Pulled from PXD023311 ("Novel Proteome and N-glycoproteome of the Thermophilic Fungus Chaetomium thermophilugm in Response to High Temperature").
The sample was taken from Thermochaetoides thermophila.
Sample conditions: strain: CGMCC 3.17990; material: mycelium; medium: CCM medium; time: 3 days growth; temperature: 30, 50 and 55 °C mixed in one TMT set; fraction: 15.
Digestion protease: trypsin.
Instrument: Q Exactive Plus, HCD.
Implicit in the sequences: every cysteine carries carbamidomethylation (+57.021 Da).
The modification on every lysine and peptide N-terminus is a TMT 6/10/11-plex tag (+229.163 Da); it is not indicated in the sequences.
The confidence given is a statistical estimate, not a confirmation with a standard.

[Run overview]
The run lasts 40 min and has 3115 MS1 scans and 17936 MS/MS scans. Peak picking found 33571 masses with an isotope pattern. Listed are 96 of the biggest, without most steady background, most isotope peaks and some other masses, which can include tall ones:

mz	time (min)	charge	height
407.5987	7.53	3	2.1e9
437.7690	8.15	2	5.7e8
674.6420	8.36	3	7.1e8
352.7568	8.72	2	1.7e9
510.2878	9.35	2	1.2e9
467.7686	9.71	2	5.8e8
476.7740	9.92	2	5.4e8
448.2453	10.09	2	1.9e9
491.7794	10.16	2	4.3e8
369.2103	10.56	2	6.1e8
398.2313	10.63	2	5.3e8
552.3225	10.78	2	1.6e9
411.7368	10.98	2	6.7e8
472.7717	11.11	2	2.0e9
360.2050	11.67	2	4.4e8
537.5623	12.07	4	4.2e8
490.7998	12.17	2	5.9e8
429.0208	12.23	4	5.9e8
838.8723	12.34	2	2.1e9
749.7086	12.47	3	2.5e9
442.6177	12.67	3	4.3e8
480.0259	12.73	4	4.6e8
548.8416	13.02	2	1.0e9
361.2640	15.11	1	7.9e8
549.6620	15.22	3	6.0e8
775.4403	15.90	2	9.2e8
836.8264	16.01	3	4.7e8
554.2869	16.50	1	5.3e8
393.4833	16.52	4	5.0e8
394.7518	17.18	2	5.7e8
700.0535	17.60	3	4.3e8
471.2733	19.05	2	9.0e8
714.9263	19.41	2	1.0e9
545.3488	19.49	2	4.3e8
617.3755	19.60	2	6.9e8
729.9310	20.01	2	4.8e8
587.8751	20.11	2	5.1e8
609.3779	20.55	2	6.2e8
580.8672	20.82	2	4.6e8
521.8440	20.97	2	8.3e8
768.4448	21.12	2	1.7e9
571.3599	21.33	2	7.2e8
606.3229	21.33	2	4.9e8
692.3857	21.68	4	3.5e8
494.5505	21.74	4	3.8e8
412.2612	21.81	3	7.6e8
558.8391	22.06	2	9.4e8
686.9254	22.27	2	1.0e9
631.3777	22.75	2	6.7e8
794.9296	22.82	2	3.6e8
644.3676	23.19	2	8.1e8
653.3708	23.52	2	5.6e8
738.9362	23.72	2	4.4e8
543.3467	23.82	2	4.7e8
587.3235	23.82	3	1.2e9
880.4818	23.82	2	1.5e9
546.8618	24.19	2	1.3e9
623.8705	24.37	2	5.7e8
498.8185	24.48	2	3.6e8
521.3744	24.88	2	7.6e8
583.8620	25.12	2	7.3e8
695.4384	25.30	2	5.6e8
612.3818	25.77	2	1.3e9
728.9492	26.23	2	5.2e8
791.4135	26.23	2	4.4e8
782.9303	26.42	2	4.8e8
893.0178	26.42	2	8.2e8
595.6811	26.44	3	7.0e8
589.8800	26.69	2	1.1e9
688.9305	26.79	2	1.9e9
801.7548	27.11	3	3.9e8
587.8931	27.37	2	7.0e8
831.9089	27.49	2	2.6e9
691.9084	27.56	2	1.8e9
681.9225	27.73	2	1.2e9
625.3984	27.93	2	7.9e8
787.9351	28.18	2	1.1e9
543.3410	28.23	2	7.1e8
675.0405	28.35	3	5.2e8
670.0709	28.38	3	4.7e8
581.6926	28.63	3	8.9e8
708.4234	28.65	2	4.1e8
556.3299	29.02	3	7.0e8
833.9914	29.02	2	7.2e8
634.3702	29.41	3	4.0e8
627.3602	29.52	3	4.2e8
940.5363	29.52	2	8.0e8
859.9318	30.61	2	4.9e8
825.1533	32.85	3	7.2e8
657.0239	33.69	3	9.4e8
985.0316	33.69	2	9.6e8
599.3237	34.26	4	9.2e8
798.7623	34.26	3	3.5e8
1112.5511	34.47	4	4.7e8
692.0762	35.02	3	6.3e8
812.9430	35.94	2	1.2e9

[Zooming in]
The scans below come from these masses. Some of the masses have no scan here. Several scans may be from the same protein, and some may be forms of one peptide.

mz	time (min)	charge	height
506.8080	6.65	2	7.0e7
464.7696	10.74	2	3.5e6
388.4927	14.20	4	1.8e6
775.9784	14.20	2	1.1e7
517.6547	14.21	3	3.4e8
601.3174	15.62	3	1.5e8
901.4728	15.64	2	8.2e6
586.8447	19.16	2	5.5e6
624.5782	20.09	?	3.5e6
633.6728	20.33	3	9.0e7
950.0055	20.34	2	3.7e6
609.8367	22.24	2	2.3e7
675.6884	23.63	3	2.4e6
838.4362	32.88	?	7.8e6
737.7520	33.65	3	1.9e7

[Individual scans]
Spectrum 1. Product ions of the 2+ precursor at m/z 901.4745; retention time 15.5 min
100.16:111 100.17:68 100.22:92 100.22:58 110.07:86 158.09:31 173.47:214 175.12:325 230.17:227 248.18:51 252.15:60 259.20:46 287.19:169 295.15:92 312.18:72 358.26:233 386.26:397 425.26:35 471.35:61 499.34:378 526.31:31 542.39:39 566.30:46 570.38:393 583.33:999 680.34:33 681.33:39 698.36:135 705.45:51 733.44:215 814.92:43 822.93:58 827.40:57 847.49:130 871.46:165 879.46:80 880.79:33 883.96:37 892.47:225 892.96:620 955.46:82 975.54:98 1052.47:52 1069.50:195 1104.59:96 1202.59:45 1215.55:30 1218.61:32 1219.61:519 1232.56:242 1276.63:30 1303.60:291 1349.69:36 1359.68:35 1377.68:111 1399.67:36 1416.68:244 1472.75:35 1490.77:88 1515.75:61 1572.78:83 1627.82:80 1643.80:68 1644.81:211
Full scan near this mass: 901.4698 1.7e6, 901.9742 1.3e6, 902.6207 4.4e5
Explained peaks:
110.07  imm(H)
158.09  y1-NH3
175.12  y1
230.17  cleaved tag
259.20  a1
287.19  b1
295.15  y2-NH3
312.18  y2
358.26  a2
386.26  b2
425.26  y3
471.35  a3
499.34  b3
526.31  y4
542.39  a4
566.30  y5-NH3
570.38  b4
583.33  y5
680.34  y6-H2O
681.33  y6-NH3
698.36  y6
705.45  a5
733.44  b5
827.40  y7
847.49  b6
892.47  prec-H2O++
892.96  prec-NH3++
955.46  y8
975.54  b7
1052.47  y9-NH3
1069.50  y9
1104.59  b8
1202.59  b9-NH3
1215.55  y10-NH3
1219.61  b9
1232.56  y10
1276.63  b10
1303.60  y11
1349.69  a11
1359.68  b11-H2O
1377.68  b11
1399.67  y12-NH3
1416.68  y12
1472.75  b12-H2O
1490.77  b12
1515.75  y13
1627.82  b13
Best candidate: GVLAYNQEDGTLHR
ID confidence: firm, 99%
Not ruled out: none close

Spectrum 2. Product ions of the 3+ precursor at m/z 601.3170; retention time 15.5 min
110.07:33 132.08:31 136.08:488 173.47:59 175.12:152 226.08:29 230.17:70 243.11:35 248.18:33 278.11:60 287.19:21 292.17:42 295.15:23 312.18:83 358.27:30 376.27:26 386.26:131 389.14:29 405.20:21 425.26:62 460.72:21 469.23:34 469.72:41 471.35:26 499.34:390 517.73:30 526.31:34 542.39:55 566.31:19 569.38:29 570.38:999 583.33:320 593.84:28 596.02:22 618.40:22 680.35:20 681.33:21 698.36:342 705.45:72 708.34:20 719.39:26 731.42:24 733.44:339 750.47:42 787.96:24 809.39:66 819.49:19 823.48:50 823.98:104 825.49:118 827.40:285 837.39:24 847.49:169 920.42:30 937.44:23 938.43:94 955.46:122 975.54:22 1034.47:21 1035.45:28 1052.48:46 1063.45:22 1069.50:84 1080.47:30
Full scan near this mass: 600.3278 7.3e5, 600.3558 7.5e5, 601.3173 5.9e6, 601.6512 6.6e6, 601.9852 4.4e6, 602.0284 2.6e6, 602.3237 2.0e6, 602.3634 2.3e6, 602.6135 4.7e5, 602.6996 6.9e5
The same neutral mass as scan 1, at another charge and at about the same time. Recurring here: that scan's y2, y3, y4, y5, y6, y7, y8 and y9.
Explained peaks:
110.07  imm(H)
136.08  imm(Y)
175.12  y1
230.17  cleaved tag
243.11  NQ internal
278.11  YN internal
287.19  b1
292.17  y5++
295.15  y2-NH3
312.18  y2
358.27  a2
386.26  b2
405.20  y7-H2O++
425.26  y3
469.23  y8-H2O++
469.72  y8-NH3++
471.35  a3
499.34  b3
526.31  y4
542.39  a4
566.31  y5-NH3
570.38  b4
583.33  y5
680.35  y6-H2O
681.33  y6-NH3
698.36  y6
705.45  a5
733.44  b5
809.39  y7-H2O
819.49  a6
827.40  y7
847.49  b6
937.44  y8-H2O
938.43  y8-NH3
955.46  y8
975.54  b7
1052.48  y9-NH3
1069.50  y9
Best candidate: GVLAYNQEDGTLHR
ID confidence: firm, 99%
Not ruled out: none close

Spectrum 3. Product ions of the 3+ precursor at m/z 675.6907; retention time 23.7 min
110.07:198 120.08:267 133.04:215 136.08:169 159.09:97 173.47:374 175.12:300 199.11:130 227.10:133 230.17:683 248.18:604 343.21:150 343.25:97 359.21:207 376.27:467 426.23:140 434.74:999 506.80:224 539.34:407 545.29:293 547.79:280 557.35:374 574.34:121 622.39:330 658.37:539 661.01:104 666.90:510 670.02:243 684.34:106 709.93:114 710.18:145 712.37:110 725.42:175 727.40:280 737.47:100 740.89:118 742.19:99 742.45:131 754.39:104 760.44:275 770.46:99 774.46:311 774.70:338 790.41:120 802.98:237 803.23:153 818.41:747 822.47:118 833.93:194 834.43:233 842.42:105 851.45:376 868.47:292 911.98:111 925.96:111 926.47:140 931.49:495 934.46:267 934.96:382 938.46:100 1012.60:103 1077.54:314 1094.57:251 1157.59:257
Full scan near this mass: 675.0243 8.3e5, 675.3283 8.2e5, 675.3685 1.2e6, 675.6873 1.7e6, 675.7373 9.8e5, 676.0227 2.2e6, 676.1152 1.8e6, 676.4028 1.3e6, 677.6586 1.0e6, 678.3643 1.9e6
Explained peaks:
133.04  imm(C(cam))
159.09  imm(W)
175.12  y1
199.11  PE-CO internal
227.10  PE internal
230.17  cleaved tag
343.21  y3
359.21  b1
426.23  y8-NH3++
434.74  y8++
545.29  b2
547.79  y10++
658.37  b3
670.02  prec-NH3+++
684.34  y12++
740.89  y13++
754.39  y7-NH3
790.41  a4
818.41  b4
833.93  y14++
834.43  y14++ isotope
851.45  y8-NH3
868.47  y8
925.96  b14++
926.47  b14++ isotope
931.49  b5
1077.54  y10-NH3
1094.57  y10
1157.59  b7
Best candidate: EWLCLPEPNTGRPAR
ID confidence: firm, 99%
Not ruled out: none close

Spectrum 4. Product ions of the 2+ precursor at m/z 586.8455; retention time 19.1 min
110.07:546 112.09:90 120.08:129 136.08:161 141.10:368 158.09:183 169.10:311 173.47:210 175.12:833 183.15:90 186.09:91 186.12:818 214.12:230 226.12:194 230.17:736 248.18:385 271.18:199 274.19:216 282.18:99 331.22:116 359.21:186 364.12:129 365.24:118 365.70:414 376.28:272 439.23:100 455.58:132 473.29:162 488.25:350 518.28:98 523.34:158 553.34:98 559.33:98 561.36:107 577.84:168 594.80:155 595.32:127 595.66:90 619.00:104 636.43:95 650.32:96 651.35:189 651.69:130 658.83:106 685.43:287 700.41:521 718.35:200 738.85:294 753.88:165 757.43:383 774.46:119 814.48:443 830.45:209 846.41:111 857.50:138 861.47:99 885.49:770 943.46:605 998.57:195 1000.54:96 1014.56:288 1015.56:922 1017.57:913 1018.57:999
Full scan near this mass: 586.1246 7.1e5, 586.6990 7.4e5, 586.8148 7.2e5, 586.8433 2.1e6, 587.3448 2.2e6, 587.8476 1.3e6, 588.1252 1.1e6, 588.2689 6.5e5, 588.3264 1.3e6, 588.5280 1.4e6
Explained peaks:
112.09  imm(R-NH3)
158.09  y1-NH3
175.12  y1
230.17  cleaved tag
271.18  y2-NH3
331.22  a1
359.21  b1
473.29  y4
488.25  b2
559.33  a3
577.84  prec-H2O++
685.43  y6
700.41  b4
757.43  b5
814.48  y7
857.50  a6
885.49  b6
998.57  b7
Best candidate: EEVLGQLR
ID confidence: good, 85%
Not ruled out: none close

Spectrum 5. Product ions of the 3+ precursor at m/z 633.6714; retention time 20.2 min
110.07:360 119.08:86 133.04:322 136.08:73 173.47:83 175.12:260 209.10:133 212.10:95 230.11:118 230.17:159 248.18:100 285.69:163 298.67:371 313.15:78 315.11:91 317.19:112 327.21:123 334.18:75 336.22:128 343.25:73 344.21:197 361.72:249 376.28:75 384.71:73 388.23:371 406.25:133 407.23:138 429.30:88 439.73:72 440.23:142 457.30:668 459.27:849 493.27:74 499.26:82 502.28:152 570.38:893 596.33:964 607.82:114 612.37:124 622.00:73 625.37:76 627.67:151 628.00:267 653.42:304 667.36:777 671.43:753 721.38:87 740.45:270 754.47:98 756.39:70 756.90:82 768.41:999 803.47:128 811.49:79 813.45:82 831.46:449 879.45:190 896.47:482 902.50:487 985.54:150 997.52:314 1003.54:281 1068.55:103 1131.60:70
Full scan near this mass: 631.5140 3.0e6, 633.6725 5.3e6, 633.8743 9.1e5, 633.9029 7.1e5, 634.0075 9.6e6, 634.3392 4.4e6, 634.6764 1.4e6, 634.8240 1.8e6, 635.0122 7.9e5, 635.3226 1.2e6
Explained peaks:
110.07  imm(H)
133.04  imm(C(cam))
175.12  y1
209.10  AH internal
212.10  TQ-H2O internal
230.11  TQ internal
230.17  cleaved tag
298.67  y6++
317.19  y3
334.18  y7++
344.21  b1
384.71  y8++
388.23  y4
429.30  a2
439.73  y9-H2O++
440.23  y9-NH3++
457.30  b2
459.27  y5
499.26  y10++
570.38  b3
596.33  y6
627.67  prec-H2O+++
628.00  prec-NH3+++
653.42  b4-H2O
667.36  y7
671.43  b4
756.39  b12++
756.90  b12++ isotope
768.41  y8
803.47  a5
813.45  b5-H2O
831.46  b5
879.45  y9-NH3
896.47  y9
902.50  b6
985.54  b7-H2O
997.52  y10
1003.54  b7
1068.55  y11
1131.60  b8
Best candidate: NLLTCATQTAHAAAAR
ID confidence: firm, 99%
Not ruled out: none close

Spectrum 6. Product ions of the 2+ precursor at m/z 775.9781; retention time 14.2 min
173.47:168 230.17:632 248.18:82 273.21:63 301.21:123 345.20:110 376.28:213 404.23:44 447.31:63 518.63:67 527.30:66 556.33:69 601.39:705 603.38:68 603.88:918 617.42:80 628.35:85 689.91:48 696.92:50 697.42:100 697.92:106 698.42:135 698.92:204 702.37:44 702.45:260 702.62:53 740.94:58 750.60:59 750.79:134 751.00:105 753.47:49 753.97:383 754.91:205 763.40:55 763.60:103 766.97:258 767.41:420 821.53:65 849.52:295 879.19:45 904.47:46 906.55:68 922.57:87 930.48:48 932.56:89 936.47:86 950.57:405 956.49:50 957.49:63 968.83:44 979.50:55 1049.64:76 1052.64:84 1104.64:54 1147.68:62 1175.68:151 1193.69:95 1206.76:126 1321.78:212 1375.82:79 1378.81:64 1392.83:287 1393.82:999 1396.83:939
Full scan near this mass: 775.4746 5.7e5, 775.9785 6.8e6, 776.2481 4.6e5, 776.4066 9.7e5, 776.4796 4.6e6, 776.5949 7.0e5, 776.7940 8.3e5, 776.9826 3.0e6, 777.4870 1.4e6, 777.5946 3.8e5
Explained peaks:
230.17  cleaved tag
345.20  b1
376.28  y1
447.31  y2
601.39  y4
603.88  y7++
766.97  prec-H2O++
821.53  a3
849.52  b3
932.56  b4-H2O
950.57  b4
1104.64  b6
1147.68  a7
1175.68  b7
1206.76  y7
Best candidate: DKFTPGAK
ID confidence: firm, 99%
Not ruled out: none close

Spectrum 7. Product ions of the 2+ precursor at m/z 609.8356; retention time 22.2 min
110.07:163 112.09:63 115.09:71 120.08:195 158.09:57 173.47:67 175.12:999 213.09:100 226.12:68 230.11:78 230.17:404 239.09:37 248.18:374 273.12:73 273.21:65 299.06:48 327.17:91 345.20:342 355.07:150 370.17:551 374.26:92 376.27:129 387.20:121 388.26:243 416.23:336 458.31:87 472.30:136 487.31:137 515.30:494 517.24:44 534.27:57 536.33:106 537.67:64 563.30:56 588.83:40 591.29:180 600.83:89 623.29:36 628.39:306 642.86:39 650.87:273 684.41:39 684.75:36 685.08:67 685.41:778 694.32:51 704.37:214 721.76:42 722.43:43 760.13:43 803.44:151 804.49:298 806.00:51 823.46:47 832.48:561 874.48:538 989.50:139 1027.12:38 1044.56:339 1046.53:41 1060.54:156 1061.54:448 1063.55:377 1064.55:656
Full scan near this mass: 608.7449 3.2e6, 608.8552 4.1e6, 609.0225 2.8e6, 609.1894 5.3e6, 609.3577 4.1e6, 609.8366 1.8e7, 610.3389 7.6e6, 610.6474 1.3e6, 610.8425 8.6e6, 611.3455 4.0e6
Explained peaks:
112.09  imm(R-NH3)
120.08  imm(F)
158.09  y1-NH3
175.12  y1
213.09  PD internal
230.17  cleaved tag
273.12  y2-NH3
345.20  b1
370.17  y3-NH3
387.20  y3
416.23  b2
487.31  a3
515.30  b3
517.24  y4-NH3
534.27  y4
591.29  y5
600.83  prec-H2O++
628.39  b4
685.41  b5
704.37  y6
803.44  y7
804.49  a6
832.48  b6
874.48  y8
1044.56  b8
Best candidate: DAVLGFPDR
ID confidence: firm, 99%
Not ruled out: none close

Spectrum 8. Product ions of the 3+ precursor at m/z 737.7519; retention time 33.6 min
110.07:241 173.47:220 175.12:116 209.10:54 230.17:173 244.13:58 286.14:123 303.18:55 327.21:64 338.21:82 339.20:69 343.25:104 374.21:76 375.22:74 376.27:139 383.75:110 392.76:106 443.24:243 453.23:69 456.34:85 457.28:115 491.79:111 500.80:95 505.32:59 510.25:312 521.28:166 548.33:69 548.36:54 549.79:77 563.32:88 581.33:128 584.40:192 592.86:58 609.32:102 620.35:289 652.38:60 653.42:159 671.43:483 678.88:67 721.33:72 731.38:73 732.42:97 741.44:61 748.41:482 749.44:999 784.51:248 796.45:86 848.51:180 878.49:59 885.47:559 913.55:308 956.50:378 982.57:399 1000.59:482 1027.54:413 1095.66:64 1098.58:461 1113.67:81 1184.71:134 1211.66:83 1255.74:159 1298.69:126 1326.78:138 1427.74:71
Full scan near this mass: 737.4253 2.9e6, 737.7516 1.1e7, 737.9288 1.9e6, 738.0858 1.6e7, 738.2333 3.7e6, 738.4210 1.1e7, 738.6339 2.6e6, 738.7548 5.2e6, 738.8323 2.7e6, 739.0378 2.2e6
Explained peaks:
110.07  imm(H)
175.12  y1
209.10  AH internal
230.17  cleaved tag
303.18  y2
343.25  b1
374.21  y3
443.24  y7++
456.34  b2
521.28  y4
549.79  y10++
584.40  b3
620.35  y5
653.42  b4-H2O
671.43  b4
731.38  y6-NH3
732.42  b12++
748.41  y6
784.51  b5
796.45  b13++
885.47  y7
913.55  b6
956.50  y8
982.57  b7-H2O
1000.59  b7
1027.54  y9
1095.66  b8-H2O
1098.58  y10
1113.67  b8
1184.71  b9
1211.66  y11
1255.74  b10
1298.69  y12
1326.78  b11
1427.74  y13
Best candidate: ILQSIESIAAAHQVFAQR
ID confidence: firm, 99%
Not ruled out: none close

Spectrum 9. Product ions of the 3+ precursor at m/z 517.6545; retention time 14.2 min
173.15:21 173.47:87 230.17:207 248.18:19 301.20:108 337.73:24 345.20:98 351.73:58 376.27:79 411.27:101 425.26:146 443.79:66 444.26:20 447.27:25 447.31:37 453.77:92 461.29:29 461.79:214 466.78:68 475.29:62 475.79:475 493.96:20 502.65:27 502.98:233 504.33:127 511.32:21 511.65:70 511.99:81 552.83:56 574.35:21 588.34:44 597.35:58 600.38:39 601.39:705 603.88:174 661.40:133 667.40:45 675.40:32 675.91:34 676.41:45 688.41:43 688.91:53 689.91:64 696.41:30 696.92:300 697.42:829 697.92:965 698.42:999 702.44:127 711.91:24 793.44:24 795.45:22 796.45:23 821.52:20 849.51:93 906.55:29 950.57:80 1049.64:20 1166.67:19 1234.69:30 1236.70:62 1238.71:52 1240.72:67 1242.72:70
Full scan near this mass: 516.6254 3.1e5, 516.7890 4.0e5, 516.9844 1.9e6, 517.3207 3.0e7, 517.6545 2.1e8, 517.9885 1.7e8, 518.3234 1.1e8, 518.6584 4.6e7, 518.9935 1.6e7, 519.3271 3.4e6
The same neutral mass as scan 6, at another charge and at about the same time. The peaks in common include that scan's b1, b4, y1, y2, y4 and y7++.
Explained peaks:
230.17  cleaved tag
301.20  y4++
345.20  b1
351.73  b2++
376.27  y1
425.26  b3++
447.31  y2
466.78  b4-H2O++
475.79  b4++
504.33  y3
511.65  prec-H2O+++
511.99  prec-H2O+++ isotope
552.83  b6++
588.34  b7++
601.39  y4
603.88  y7++
702.44  y5
821.52  a3
950.57  b4
Best candidate: DKFTPGAK
ID confidence: firm, 99%
Not ruled out: none close

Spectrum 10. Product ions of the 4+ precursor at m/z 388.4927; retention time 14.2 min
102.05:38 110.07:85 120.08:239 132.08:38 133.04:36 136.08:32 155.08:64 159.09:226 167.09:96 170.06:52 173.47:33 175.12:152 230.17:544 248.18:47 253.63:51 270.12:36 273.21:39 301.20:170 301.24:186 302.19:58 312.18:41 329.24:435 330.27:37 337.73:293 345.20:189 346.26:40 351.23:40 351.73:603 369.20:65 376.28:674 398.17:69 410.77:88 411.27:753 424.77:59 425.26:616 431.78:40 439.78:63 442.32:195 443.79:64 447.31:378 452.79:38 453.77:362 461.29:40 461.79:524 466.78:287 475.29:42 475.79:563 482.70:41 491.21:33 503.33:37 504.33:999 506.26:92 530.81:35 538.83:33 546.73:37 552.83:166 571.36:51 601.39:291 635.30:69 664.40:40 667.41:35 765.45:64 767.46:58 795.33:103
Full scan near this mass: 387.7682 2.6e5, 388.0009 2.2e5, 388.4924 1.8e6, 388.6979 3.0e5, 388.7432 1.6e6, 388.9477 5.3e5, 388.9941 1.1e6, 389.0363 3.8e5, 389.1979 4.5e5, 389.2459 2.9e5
The same neutral mass as scan 9, at another charge and at about the same time. Shared peaks include scan 9's b3++, b4++, b6++, y1, y2, y3, y4 and y4++.
Explained peaks:
120.08  imm(F)
155.08  PG internal
230.17  cleaved tag
301.20  y4++
345.20  b1
351.73  b2++
376.28  y1
425.26  b3++
447.31  y2
466.78  b4-H2O++
475.79  b4++
504.33  y3
552.83  b6++
601.39  y4
Best candidate: DKFTPGAK
ID confidence: firm, 99%
Not ruled out: none close

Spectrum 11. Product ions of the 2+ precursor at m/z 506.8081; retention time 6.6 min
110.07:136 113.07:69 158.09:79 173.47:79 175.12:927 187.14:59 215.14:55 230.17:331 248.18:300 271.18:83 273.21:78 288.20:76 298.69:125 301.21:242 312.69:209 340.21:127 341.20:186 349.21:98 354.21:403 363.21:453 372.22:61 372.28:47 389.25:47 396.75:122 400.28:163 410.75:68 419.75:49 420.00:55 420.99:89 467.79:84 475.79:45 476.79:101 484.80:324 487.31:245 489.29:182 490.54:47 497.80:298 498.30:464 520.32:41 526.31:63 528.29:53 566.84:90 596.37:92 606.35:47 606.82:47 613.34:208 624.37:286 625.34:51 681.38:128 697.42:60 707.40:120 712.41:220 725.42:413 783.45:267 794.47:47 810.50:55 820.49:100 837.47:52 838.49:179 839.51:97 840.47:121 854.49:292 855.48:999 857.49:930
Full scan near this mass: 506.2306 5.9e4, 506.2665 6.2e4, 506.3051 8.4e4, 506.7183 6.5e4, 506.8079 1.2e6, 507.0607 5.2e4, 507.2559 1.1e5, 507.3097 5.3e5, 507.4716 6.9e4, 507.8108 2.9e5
Explained peaks:
110.07  imm(H)
158.09  y1-NH3
175.12  y1
187.14  TI-CO internal
215.14  TI internal
230.17  cleaved tag
271.18  y2-NH3
273.21  a1
288.20  y2
301.21  b1
312.69  b4++
354.21  b5-H2O++
363.21  b5++
372.22  y3-NH3
372.28  a2
389.25  y3
400.28  b2
410.75  b6-H2O++
419.75  b6++
487.31  b3
497.80  prec-H2O++
498.30  prec-NH3++
526.31  y4
596.37  a4
606.35  b4-H2O
613.34  y5
624.37  b4
697.42  a5
707.40  b5-H2O
712.41  y6
725.42  b5
810.50  a6
820.49  b6-H2O
838.49  b6
Best candidate: AVSHTIR
ID confidence: firm, 99%
Not ruled out: none close

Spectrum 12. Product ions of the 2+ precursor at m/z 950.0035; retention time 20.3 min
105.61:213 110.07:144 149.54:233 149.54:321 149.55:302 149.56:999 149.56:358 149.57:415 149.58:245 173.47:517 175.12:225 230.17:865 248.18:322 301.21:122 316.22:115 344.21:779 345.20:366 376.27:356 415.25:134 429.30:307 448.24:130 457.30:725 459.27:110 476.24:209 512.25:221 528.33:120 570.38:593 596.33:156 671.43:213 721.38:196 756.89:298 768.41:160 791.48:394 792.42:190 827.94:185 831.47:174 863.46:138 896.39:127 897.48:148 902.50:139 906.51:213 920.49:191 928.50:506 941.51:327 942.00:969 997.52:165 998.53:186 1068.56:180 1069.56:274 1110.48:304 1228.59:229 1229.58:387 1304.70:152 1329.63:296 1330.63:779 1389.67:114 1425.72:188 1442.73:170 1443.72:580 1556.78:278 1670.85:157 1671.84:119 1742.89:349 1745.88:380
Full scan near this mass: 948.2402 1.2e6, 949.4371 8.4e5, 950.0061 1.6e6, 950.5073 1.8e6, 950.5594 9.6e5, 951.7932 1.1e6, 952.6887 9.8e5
The same neutral mass as scan 5, in a different charge state and at about the same time. The peaks in common include scan 5's b5, b6, y1, y5, y6, y8, y10 and y11.
Explained peaks:
110.07  imm(H)
175.12  y1
230.17  cleaved tag
316.22  a1
344.21  b1
429.30  a2
457.30  b2
459.27  y5
570.38  b3
596.33  y6
671.43  b4
768.41  y8
831.47  b5
902.50  b6
941.51  prec-NH3++
997.52  y10
998.53  y10 isotope
1068.56  y11
1228.59  y12
1329.63  y13
1442.73  y14
Best candidate: NLLTCATQTAHAAAAR
ID confidence: firm, 99%
Not ruled out: none close

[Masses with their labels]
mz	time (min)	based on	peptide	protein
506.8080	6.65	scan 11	AVSHTIR	Succinate dehydrogenase [ubiquinone] flavoprotein subunit, mitochondrial (G0SCP6)
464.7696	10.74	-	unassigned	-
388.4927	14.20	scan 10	DKFTPGAK	Succinate dehydrogenase [ubiquinone] flavoprotein subunit, mitochondrial (G0SCP6)
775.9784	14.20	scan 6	DKFTPGAK	Succinate dehydrogenase [ubiquinone] flavoprotein subunit, mitochondrial (G0SCP6)
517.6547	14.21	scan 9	DKFTPGAK	Succinate dehydrogenase [ubiquinone] flavoprotein subunit, mitochondrial (G0SCP6)
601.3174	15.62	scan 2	GVLAYNQEDGTLHR	Succinate dehydrogenase [ubiquinone] flavoprotein subunit, mitochondrial (G0SCP6)
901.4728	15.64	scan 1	GVLAYNQEDGTLHR	Succinate dehydrogenase [ubiquinone] flavoprotein subunit, mitochondrial (G0SCP6)
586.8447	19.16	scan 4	EEVLGQLR	Putative ABC transporter protein (G0S4B1)
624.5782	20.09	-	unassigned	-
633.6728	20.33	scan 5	NLLTCATQTAHAAAAR	Succinate dehydrogenase [ubiquinone] flavoprotein subunit, mitochondrial (G0SCP6)
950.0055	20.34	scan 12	NLLTCATQTAHAAAAR	Succinate dehydrogenase [ubiquinone] flavoprotein subunit, mitochondrial (G0SCP6)
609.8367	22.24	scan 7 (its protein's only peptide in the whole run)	DAVLGFPDR	cyn1 (rests on one peptide)
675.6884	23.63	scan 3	EWLCLPEPNTGRPAR	Putative ABC transporter protein (G0S4B1)
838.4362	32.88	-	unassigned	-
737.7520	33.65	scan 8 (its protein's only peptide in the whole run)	ILQSIESIAAAHQVFAQR	Putative suppressor of profilin protein (G0S7K3) (rests on one peptide)

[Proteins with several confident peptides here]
- Scans 1, 2, 5, 6, 9, 10, 11 and 12: 4 peptides of Succinate dehydrogenase [ubiquinone] flavoprotein subunit, mitochondrial (CTHT_0057970, G0SCP6, Chaetomium thermophilum). These scans cover residues 234-247, 468-482 and 572-587 of its 649 residues.
- Scans 3 and 4: 2 peptides of Putative ABC transporter protein (CTHT_0039540, G0S4B1, Chaetomium thermophilum). These scans cover residues 287-294 and 633-647 of its 671 residues.